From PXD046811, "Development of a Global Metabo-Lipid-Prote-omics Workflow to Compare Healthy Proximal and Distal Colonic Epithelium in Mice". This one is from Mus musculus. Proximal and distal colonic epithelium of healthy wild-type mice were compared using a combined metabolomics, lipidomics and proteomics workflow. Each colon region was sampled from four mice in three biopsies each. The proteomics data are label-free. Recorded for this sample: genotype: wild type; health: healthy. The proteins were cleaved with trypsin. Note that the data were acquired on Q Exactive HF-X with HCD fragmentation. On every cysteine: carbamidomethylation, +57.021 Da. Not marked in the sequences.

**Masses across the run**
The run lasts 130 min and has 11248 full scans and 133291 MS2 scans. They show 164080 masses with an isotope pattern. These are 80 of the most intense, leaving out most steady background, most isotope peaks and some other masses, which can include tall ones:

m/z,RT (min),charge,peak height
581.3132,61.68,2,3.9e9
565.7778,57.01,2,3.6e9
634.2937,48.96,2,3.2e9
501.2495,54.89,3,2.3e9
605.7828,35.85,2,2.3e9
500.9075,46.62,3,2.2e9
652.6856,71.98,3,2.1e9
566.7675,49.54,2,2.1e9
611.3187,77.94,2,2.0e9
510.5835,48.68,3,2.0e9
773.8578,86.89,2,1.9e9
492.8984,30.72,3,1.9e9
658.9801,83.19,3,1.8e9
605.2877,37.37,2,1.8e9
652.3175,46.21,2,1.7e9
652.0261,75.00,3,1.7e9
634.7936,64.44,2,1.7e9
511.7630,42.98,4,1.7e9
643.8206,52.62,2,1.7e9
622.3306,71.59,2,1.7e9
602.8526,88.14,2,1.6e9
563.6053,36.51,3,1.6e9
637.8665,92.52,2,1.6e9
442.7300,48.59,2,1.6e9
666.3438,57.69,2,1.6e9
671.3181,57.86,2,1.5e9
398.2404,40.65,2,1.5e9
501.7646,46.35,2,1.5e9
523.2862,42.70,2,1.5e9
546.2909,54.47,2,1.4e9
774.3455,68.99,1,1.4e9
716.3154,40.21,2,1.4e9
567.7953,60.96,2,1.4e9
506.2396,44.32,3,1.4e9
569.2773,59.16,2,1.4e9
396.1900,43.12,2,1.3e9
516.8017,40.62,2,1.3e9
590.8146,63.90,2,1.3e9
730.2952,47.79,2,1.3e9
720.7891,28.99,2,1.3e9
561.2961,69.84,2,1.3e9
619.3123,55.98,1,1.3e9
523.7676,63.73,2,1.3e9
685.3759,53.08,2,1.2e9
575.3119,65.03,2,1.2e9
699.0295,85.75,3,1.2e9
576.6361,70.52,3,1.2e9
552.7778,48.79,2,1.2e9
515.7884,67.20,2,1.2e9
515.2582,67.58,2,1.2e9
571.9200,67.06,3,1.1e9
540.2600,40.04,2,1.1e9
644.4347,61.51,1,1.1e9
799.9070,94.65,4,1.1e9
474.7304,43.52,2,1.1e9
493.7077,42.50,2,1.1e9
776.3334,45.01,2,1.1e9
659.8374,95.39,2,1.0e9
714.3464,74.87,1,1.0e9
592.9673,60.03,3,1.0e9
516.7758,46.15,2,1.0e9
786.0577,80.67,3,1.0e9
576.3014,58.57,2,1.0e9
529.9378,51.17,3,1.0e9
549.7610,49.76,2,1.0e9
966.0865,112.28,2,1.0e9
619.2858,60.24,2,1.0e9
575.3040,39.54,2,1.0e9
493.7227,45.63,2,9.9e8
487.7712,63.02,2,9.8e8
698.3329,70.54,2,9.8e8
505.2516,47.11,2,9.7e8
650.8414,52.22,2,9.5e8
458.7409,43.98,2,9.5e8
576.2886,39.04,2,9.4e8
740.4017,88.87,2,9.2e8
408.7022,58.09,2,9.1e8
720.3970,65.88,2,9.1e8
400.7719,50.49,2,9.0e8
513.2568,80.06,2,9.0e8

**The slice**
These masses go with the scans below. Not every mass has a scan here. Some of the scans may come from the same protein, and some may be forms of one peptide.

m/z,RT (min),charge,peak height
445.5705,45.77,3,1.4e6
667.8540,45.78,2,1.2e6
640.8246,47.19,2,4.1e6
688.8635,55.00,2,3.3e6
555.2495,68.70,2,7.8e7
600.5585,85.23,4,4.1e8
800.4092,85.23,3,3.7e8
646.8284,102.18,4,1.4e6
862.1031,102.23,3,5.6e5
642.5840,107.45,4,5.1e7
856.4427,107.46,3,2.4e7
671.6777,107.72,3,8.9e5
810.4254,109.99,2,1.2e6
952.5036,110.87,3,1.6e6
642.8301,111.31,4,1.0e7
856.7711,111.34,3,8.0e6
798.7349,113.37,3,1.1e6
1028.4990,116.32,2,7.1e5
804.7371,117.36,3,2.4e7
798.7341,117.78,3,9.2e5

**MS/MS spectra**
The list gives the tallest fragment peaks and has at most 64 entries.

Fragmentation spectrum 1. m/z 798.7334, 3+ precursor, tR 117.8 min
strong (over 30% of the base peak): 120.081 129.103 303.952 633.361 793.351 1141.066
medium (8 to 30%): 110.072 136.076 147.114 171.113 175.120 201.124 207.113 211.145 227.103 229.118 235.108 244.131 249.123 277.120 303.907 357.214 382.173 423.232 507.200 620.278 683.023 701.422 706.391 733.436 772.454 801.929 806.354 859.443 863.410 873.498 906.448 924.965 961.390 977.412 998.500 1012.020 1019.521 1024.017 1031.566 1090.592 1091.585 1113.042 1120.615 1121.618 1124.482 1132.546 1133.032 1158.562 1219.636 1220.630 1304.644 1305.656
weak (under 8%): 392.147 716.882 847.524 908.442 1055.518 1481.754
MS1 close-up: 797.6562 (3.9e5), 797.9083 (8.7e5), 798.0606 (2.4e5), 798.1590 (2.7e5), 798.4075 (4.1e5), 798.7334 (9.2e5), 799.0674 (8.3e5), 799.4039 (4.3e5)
Ion assignments:
147.114: y1+
244.131: y2+
357.214: y3+
793.351: y6+
906.448: y7+
1019.521: y8+
1304.644: y11+
716.882: y12++
801.929: y14++
859.443: y15++
924.965: y16++
998.500: y17++
1055.518: y18++
1141.066: y20++
171.113: b2+
129.103: y1-H2O+
227.103: y2-NH3+
1132.546: y20-NH3++
382.173: b4-NH3+
507.200: int. NNFM
120.081: immonium F
1305.656: y11+ isotope
Assignment: IGNNFMDGLKDGIILCEFIN(-nh3)K (75%)
Source protein: Calponin-1 (Cnn1, Q08091), if the peptide is right

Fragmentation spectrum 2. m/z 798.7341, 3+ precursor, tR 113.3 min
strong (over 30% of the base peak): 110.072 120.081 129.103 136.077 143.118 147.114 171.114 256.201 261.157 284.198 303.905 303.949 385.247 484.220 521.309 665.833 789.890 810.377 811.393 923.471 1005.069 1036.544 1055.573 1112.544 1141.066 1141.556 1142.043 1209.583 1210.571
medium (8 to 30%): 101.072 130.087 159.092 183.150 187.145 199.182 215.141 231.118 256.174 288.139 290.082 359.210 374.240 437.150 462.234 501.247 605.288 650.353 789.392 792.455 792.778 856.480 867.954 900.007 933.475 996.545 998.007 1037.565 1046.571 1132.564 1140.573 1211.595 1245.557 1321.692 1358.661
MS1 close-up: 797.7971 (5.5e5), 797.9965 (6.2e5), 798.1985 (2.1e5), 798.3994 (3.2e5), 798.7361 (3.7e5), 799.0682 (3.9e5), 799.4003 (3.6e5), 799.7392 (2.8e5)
Ion assignments:
147.114: y1+
261.157: y2+
374.240: y3+
521.309: y4+
650.353: y5+
810.377: y6+
923.471: y7+
462.234: y7++
1036.544: y8+
1321.692: y11+
867.954: y15++
933.475: y16++
1112.544: y19++
1141.066: y20++
171.114: b2+
1245.557: b12+
1358.661: b13+
129.103: y1-H2O+
130.087: y1-NH3+
998.007: y17-H2O++
143.118: a2+
284.198: int. GII
437.150: int. CEF
120.081: immonium F
Assignment: IGN(-nh3)NFMDGLKDGIILCEFINK (35%); else IGNN(-nh3)FMDGLKDGIILCEFINK (35%)
Same sequence; the site is what is uncertain.
Source protein: Calponin-1 (Cnn1, Q08091), if the peptide is right

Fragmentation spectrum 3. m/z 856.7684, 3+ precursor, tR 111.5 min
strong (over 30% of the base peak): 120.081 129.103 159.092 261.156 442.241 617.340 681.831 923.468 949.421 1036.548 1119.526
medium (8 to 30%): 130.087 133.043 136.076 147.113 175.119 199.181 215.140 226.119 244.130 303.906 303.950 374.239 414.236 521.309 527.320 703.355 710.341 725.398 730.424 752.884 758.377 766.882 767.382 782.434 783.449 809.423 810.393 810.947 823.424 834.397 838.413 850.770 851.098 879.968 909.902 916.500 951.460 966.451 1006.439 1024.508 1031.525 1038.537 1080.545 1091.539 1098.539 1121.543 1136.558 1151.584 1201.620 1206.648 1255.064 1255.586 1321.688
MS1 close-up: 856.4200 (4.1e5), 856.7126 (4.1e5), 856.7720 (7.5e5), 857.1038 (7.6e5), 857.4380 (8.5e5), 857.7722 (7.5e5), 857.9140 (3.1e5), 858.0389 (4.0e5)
Ion assignments:
147.113: y1+
261.156: y2+
374.239: y3+
521.309: y4+
810.393: y6+
923.468: y7+
1036.548: y8+
1206.648: y10+
1321.688: y11+
725.398: y12++
1121.543: y19++
442.241: b4+
703.355: b6+
834.397: b7+
949.421: b8+
1006.439: b9+
1119.526: b10+
681.831: b12++
710.341: b13++
766.882: b14++
823.424: b15++
879.968: b16++
1024.508: b18++
129.103: y1-H2O+
130.087: y1-NH3+
244.130: y2-NH3+
758.377: b14-NH3++
951.460: b17-NH3++
1091.539: a10+
850.770: precursor-H2O+++
851.098: precursor-NH3+++
414.236: int. DGLK
120.081: immonium F
133.043: immonium C(cam)
767.382: b14++ isotope
Assignment: RIGN(deam)NFMDGLKDGIILCEFINK (95%)
Source protein: Calponin-1 (Cnn1, Q08091)

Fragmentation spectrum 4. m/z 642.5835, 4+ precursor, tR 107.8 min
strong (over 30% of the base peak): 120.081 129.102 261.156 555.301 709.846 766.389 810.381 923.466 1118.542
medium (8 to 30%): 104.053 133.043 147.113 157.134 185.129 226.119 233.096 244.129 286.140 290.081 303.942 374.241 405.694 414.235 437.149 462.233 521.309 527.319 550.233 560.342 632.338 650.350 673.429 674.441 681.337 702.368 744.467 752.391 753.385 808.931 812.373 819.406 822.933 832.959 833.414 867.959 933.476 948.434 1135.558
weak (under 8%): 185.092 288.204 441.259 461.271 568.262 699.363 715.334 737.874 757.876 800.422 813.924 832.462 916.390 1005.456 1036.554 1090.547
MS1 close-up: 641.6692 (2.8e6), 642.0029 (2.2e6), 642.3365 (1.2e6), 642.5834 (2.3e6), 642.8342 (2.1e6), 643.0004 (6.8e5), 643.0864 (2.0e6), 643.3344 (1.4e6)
Against scan 3, the neutral mass is about 0.98 Da lighter. The peaks in common include scan 3's y1+, y2+, y3+, y4+, y6+, y7+ and y8+. Shifted by that mass: scan 3's b4+ to 441.259, b6+ to 702.368, b7+ to 833.414, b8+ to 948.434, b9+ to 1005.456.
Ion assignments:
147.113: y1+
261.156: y2+
374.241: y3+
521.309: y4+
650.350: y5+
810.381: y6+
405.694: y6++
923.466: y7+
462.233: y7++
1036.554: y8+
867.959: y15++
933.476: y16++
441.259: b4+
555.301: b5+
702.368: b6+
833.414: b7+
948.434: b8+
1005.456: b9+
1118.542: b10+
681.337: b12++
709.846: b13++
766.389: b14++
822.933: b15++
129.102: y1-H2O+
244.129: y2-NH3+
632.338: y5-H2O+
757.876: b14-NH3++
813.924: b15-H2O++
1090.547: a10+
286.140: int. DGL
290.081: int. CE
414.235: int. DGLK
437.149: int. CEF
550.233: int. LCEF
104.053: immonium M
120.081: immonium F
133.043: immonium C(cam)
Assignment: RIGNNFMDGLKDGIILCEFINK (99%)
Source protein: Calponin-1 (Cnn1, Q08091)

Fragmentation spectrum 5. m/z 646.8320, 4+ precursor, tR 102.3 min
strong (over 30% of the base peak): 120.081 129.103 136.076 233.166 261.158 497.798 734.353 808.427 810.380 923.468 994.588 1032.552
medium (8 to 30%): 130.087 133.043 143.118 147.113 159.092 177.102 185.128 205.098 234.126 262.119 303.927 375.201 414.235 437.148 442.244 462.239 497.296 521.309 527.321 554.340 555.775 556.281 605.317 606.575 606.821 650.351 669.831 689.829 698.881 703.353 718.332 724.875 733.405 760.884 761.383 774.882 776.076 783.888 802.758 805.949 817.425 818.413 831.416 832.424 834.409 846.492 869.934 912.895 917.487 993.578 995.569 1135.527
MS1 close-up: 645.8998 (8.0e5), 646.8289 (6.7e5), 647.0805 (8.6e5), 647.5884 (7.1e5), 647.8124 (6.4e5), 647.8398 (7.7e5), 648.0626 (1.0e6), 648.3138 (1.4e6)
Relative to scan 3, this peptide measures about 16.02 Da heavier. The peaks in common include scan 3's b4+, b6+, y1+, y2+, y4+, y6+ and y7+. Moved by the same mass, divided by the ion's charge: scan 3's b10+ to 1135.527, b12++ to 689.829, b13++ to 718.332, b14++ to 774.882, b15++ to 831.416.
Ion assignments:
147.113: y1+
261.158: y2+
521.309: y4+
650.351: y5+
810.380: y6+
923.468: y7+
462.239: y7++
442.244: b4+
556.281: b5+
703.353: b6+
1135.527: b10+
689.829: b12++
718.332: b13++
774.882: b14++
831.416: b15++
129.103: y1-H2O+
130.087: y1-NH3+
375.201: int. FIN
414.235: int. DGLK
437.148: int. CEF
120.081: immonium F
133.043: immonium C(cam)
Assignment: RIGN(deam)NFM(ox)DGLKDGIILCEFINK (90%); else RIGNN(deam)FM(ox)DGLKDGIILCEFINK (5%)
Same sequence; the site is what is uncertain.
Source protein: Calponin-1 (Cnn1, Q08091)

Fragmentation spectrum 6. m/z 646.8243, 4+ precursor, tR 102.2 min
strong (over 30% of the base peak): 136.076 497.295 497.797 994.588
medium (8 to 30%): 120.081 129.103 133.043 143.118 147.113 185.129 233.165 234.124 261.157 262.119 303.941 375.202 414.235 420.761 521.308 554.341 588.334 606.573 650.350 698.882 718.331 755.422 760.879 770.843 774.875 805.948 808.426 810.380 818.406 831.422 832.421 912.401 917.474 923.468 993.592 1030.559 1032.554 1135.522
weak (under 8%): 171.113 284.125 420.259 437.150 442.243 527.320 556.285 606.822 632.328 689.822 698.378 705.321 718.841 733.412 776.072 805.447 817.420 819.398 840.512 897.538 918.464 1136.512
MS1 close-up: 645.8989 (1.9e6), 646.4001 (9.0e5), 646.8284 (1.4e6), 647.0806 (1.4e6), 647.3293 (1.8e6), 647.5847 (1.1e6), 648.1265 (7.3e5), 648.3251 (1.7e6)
The same precursor as scan 5 and at about the same time. Recurring here: scan 5's b14++, b15++, y1+, y2+, y4+, y5+, y6+ and y7+.
Ion assignments:
147.113: y1+
261.157: y2+
521.308: y4+
650.350: y5+
810.380: y6+
923.468: y7+
442.243: b4+
556.285: b5+
1135.522: b10+
689.822: b12++
718.331: b13++
774.875: b14++
831.422: b15++
129.103: y1-H2O+
375.202: int. FIN
414.235: int. DGLK
437.150: int. CEF
120.081: immonium F
133.043: immonium C(cam)
Assignment: RIGN(deam)NFM(ox)DGLKDGIILCEFINK (80%); else RIGNN(deam)FM(ox)DGLKDGIILCEFINK (10%)
Same sequence; the site is what is uncertain.
Source protein: Calponin-1 (Cnn1, Q08091)

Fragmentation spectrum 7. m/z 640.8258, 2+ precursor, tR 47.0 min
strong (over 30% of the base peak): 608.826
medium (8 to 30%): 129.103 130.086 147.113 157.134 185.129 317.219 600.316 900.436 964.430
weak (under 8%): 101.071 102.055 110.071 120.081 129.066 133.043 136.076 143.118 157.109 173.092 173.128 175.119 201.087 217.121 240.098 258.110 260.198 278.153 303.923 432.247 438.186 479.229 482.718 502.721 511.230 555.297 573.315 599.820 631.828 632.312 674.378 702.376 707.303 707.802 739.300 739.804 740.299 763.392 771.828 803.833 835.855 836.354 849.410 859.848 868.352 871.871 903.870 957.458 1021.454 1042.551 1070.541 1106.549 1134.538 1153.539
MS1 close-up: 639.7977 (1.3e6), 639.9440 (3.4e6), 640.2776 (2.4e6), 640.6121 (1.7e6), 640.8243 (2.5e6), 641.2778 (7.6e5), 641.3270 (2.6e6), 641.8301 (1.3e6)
Against scan 4, the neutral mass is about 1286.67 Da lighter. Shared peaks include scan 4's b5+, b6+ and y1+.
Ion assignments:
147.113: y1+
260.198: y2+
317.219: y3+
432.247: y4+
555.297: b5+
278.153: b5++
702.376: b6+
849.410: b7+
964.430: b8+
482.718: b8++
1021.454: b9+
511.230: b9++
1134.538: b10+
129.103: y1-H2O+
130.086: y1-NH3+
1106.549: y10-H2O+
900.436: b8-CH4SO+
957.458: b9-CH4SO+
502.721: b9-NH3++
1070.541: b10-CH4SO+
674.378: a6+
608.826: precursor-CH4SO++
631.828: precursor-H2O++
632.312: precursor-NH3++
120.081: immonium F
Assignment: RIGNNFM(ox)DGLK (99%)
Source protein: Calponin-1 (Cnn1, Q08091)

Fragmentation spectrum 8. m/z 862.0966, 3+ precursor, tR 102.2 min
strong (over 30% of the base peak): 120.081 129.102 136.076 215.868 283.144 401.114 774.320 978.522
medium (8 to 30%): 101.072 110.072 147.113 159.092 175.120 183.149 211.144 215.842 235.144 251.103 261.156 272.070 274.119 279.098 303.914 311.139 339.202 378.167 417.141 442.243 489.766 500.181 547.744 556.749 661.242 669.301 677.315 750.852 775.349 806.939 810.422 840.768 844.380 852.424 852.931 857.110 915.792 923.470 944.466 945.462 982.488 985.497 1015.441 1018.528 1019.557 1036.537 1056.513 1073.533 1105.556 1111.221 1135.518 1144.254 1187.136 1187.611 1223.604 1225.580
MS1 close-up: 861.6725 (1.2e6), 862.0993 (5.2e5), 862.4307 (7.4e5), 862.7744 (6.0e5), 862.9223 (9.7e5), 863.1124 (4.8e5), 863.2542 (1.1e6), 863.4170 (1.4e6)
Ion assignments:
147.113: y1+
261.156: y2+
923.470: y7+
1036.537: y8+
442.243: b4+
1135.518: b10+
129.102: y1-H2O+
1018.528: y8-H2O+
840.768: precursor-CH4SO+++
120.081: immonium F
Assignment: RIGN(deam)NFM(ox)DGLKDGIILCEFINK (45%)
Source protein: Calponin-1 (Cnn1, Q08091), if the peptide is right

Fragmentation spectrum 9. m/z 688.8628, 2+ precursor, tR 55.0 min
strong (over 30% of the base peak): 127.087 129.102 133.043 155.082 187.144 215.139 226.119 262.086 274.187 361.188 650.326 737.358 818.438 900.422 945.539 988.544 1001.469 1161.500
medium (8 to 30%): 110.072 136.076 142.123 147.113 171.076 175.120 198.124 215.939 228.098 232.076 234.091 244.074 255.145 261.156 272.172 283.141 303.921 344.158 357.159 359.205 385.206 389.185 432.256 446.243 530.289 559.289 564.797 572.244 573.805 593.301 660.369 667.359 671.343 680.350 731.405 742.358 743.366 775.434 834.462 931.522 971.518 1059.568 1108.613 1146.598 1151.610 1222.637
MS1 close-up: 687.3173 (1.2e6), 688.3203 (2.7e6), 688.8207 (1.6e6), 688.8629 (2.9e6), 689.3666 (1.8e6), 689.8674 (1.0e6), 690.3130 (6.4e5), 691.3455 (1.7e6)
Ion assignments:
147.113: y1+
261.156: y2+
432.256: y3+
660.369: y5+
731.405: y6+
818.438: y7+
931.522: y8+
988.544: y9+
1151.610: y10+
1222.637: y11+
155.082: b2+
226.119: b3+
389.185: b4+
559.289: b6+
129.102: y1-H2O+
971.518: y9-NH3+
127.087: a2+
198.124: a3+
361.188: a4+
680.350: precursor-NH3++
136.076: immonium Y
Assignment: GPAYGLSAEVK(carb)NK (90%)
Source protein: Calponin-1 (Cnn1, Q08091)

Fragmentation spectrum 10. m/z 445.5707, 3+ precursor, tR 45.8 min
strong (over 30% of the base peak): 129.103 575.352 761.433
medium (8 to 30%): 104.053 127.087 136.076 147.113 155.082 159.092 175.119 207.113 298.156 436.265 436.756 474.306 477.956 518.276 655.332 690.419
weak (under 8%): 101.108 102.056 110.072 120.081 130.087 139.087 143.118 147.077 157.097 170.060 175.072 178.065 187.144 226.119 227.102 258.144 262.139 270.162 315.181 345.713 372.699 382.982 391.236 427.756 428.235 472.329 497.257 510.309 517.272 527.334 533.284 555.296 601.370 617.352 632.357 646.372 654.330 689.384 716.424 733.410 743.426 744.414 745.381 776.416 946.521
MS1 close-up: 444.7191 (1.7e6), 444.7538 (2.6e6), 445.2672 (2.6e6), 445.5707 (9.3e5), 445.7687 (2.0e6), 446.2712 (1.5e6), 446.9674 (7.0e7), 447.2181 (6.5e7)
Relative to scan 9, the neutral mass is about 42.02 Da lighter. The peaks in common include that scan's b2+, b3+ and y1+. Shifted by that mass: that scan's y6+ to 689.384, y7+ to 776.416, y9+ to 946.521.
Ion assignments:
147.113: y1+
262.139: y2+
689.384: y6+
776.416: y7+
946.521: y9+
555.296: y10++
155.082: b2+
226.119: b3+
129.103: y1-H2O+
130.087: y1-NH3+
127.087: a2+
101.108: immonium K
102.056: immonium E
136.076: immonium Y
Assignment: GPAYGLSAEVKN(deam)K (85%)
Source protein: Calponin-1 (Cnn1, Q08091)

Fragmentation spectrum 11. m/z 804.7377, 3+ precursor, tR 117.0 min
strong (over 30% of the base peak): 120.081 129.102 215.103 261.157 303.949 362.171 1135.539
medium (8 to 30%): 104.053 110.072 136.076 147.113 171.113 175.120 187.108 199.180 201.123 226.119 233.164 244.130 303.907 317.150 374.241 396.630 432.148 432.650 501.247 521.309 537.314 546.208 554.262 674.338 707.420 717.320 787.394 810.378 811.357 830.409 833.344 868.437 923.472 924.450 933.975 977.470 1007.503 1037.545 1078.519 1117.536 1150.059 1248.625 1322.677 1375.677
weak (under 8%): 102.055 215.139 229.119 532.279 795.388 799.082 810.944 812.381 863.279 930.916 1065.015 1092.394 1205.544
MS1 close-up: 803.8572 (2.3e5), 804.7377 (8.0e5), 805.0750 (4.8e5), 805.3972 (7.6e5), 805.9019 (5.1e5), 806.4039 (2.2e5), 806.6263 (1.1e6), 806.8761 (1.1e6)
Ion assignments: no ion series assigned
Assignment: no confident match

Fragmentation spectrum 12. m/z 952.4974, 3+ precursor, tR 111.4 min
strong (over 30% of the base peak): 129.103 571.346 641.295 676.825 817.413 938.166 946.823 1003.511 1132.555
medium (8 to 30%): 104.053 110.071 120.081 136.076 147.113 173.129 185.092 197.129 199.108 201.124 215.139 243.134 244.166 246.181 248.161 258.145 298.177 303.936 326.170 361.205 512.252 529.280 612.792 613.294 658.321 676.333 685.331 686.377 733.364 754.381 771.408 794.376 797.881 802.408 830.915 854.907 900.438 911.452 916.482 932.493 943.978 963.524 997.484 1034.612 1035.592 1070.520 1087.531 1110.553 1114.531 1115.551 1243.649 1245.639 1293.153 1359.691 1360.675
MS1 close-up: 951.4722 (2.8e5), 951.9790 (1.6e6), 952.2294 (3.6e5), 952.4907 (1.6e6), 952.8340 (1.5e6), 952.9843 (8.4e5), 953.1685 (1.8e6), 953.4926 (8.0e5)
Ion assignments:
147.113: y1+
248.161: y2+
1034.612: y9+
1087.531: b9+
612.792: b10++
676.825: b11++
733.364: b12++
797.881: b13++
854.907: b14++
911.452: b15++
1070.520: b18++
129.103: y1-H2O+
946.823: precursor-NH3+++
110.071: immonium H
120.081: immonium F
613.294: b10++ isotope
Assignment: KVNESTQNWHQLENIGNFIK(carb)AITK (30%)
Source protein: Calponin-1 (Cnn1, Q08091), if the peptide is right

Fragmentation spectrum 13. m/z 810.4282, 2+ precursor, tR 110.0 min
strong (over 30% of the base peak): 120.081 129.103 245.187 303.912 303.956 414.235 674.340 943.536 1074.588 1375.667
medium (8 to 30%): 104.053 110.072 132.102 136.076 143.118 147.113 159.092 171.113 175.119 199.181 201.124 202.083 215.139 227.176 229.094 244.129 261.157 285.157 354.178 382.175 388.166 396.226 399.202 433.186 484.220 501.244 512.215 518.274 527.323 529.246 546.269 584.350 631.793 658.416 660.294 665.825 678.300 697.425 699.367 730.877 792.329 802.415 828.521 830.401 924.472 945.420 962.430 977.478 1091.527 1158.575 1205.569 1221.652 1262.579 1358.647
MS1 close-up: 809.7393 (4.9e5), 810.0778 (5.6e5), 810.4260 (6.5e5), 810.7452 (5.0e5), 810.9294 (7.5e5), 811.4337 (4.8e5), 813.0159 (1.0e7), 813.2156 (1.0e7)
Ion assignments:
132.102: y1+
245.187: y2+
658.416: y6+
828.521: y8+
943.536: y9+
1074.588: y10+
1221.652: y11+
171.113: b2+
285.157: b3+
399.202: b4+
546.269: b5+
792.329: b7+
962.430: b9+
1205.569: b11+
1262.579: b12+
631.793: b12++
1375.667: b13+
227.176: y2-H2O+
382.175: b4-NH3+
529.246: b5-NH3+
660.294: b6-NH3+
945.420: b9-NH3+
1358.647: b13-NH3+
143.118: a2+
518.274: a5+
229.094: int. NN
244.129: int. KD
414.235: int. DGLK
433.186: int. GNNF
104.053: immonium M
120.081: immonium F
Assignment: IGNNFMDGLKDGIIL (99%)
Source protein: Calponin-1 (Cnn1, Q08091)

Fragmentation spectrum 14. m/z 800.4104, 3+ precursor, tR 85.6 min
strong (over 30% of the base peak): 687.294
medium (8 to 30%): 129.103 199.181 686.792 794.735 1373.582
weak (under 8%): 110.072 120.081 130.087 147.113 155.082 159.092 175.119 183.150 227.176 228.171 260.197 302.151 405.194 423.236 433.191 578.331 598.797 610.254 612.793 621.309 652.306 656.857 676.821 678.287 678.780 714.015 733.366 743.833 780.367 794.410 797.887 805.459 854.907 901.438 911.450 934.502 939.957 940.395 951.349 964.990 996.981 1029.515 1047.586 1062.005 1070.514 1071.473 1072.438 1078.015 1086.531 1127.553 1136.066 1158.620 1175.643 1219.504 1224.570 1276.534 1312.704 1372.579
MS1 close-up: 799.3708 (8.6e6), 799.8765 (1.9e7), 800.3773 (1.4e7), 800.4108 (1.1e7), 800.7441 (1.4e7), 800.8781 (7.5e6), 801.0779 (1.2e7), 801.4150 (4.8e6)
Ion assignments:
147.113: y1+
260.197: y2+
578.331: y5+
805.459: y7+
934.502: y8+
1047.586: y9+
1175.643: y10+
1312.704: y11+
656.857: y11++
964.990: y16++
1029.515: y17++
1086.531: y18++
1136.066: y19++
228.171: b2+
901.438: b8+
1224.570: b10+
612.793: b10++
676.821: b11++
733.366: b12++
797.887: b13++
854.907: b14++
911.450: b15++
939.957: b16++
996.981: b17++
1070.514: b18++
129.103: y1-H2O+
130.087: y1-NH3+
1158.620: y10-NH3+
1078.015: y18-NH3++
1127.553: y19-NH3++
1062.005: b18-NH3++
794.410: precursor-H2O+++
794.735: precursor-NH3+++
110.072: immonium H
120.081: immonium F
159.092: immonium W
Assignment: KVNESTQNWHQLENIGNFIK (99%)
Source protein: Calponin-1 (Cnn1, Q08091)
Probable second peptide in the scan: IIPGFMCQGGDFTR, 2+, precursor 799.88. Ions: y1+ 175.119, b2+ 227.176, y3+ 423.236, y6+ 652.306, y7+ 780.367, y8+ 940.395, y12+ 1372.579

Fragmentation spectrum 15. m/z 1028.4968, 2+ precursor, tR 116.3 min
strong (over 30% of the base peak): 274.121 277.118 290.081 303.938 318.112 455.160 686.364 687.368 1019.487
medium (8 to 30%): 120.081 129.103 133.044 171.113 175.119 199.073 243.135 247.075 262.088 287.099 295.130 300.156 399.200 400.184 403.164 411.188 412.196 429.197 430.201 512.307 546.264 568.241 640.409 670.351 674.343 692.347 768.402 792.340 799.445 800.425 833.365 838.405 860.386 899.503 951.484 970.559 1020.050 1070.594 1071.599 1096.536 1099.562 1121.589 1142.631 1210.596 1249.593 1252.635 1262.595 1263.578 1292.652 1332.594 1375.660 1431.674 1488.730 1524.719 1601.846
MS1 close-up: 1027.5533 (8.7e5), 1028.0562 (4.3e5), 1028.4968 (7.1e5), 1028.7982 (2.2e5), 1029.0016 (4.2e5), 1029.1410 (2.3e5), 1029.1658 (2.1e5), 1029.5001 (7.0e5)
Compared with scan 13, this peptide measures about 436.14 Da heavier. Recurring here: scan 13's b2+, b4+, b5+, b7+, b12+ and b13+. Shifted by that mass: that scan's y1+ to 568.241 (y4+ here).
Ion assignments:
295.130: y2+
455.160: y3+
568.241: y4+
171.113: b2+
399.200: b4+
546.264: b5+
792.340: b7+
1262.595: b12+
1375.660: b13+
1488.730: b14+
1601.846: b15+
277.118: y2-H2O+
1019.487: precursor-H2O++
403.164: int. LCE
120.081: immonium F
133.044: immonium C(cam)
Assignment: IGNNFMDGLKDGIILCEF (99%)
Source protein: Calponin-1 (Cnn1, Q08091)

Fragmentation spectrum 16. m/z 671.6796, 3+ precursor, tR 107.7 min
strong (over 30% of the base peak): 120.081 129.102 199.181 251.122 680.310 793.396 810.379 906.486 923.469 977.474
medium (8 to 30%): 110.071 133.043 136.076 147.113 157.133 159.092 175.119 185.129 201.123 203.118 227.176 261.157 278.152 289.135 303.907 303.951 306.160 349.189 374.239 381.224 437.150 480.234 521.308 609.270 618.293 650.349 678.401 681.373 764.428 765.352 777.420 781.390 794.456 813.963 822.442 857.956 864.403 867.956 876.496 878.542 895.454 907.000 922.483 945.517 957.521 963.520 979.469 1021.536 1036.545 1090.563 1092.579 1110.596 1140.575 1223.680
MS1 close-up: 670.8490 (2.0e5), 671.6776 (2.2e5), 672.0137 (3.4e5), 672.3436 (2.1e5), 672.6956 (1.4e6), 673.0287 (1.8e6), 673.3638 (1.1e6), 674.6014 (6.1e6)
Relative to scan 4, the neutral mass is about 554.29 Da lighter. Shared peaks include that scan's y2+, y3+, y4+, y5+, y6+, y7+, y8+ and y15++.
Ion assignments:
147.113: y1+
261.157: y2+
374.239: y3+
521.308: y4+
650.349: y5+
810.379: y6+
923.469: y7+
1036.545: y8+
867.956: y15++
864.403: b8+
977.474: b9+
1090.563: b10+
129.102: y1-H2O+
480.234: b9-H2O++
251.122: a2+
437.150: int. CEF
120.081: immonium F
133.043: immonium C(cam)
Assignment: FMDGLKDGIILCEFINK (99%)
Source protein: Calponin-1 (Cnn1, Q08091)

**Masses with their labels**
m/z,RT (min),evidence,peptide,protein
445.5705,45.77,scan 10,GPAYGLSAEVKN(deam)K,Cnn1
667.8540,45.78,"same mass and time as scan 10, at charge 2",GPAYGLSAEVKN(deam)K,Cnn1
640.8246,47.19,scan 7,RIGNNFM(ox)DGLK,Cnn1
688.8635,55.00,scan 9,GPAYGLSAEVK(carb)NK,Cnn1
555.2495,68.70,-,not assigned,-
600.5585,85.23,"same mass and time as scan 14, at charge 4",KVNESTQNWHQLENIGNFIK,Cnn1
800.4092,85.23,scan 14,KVNESTQNWHQLENIGNFIK,Cnn1
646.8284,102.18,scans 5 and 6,RIGN(deam)NFM(ox)DGLKDGIILCEFINK (site uncertain),Cnn1
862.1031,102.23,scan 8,RIGN(deam)NFM(ox)DGLKDGIILCEFINK (only a guess),"Cnn1, if the peptide is right"
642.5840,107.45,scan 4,RIGNNFMDGLKDGIILCEFINK,Cnn1
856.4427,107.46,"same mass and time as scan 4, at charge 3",RIGNNFMDGLKDGIILCEFINK,Cnn1
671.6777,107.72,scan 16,FMDGLKDGIILCEFINK,Cnn1
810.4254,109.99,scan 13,IGNNFMDGLKDGIIL,Cnn1
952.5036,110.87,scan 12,KVNESTQNWHQLENIGNFIK(carb)AITK (only a guess),"Cnn1, if the peptide is right"
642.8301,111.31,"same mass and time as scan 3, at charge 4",RIGN(deam)NFMDGLKDGIILCEFINK,Cnn1
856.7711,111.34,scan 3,RIGN(deam)NFMDGLKDGIILCEFINK,Cnn1
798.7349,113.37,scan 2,IGN(-nh3)NFMDGLKDGIILCEFINK (only a guess),"Cnn1, if the peptide is right"
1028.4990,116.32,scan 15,IGNNFMDGLKDGIILCEF,Cnn1
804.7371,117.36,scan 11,not assigned,-
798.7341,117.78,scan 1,IGNNFMDGLKDGIILCEFIN(-nh3)K (uncertain),"Cnn1, if the peptide is right"

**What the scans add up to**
- Scans 3, 4, 5, 6, 7, 9, 10, 13, 14, 15 and 16: 7 peptides of Calponin-1 (Cnn1, Q08091). These scans cover residues 9-21, 45-66 and 74-93 of its 297 residues. Scans 1, 2, 8 and 12 may belong here too.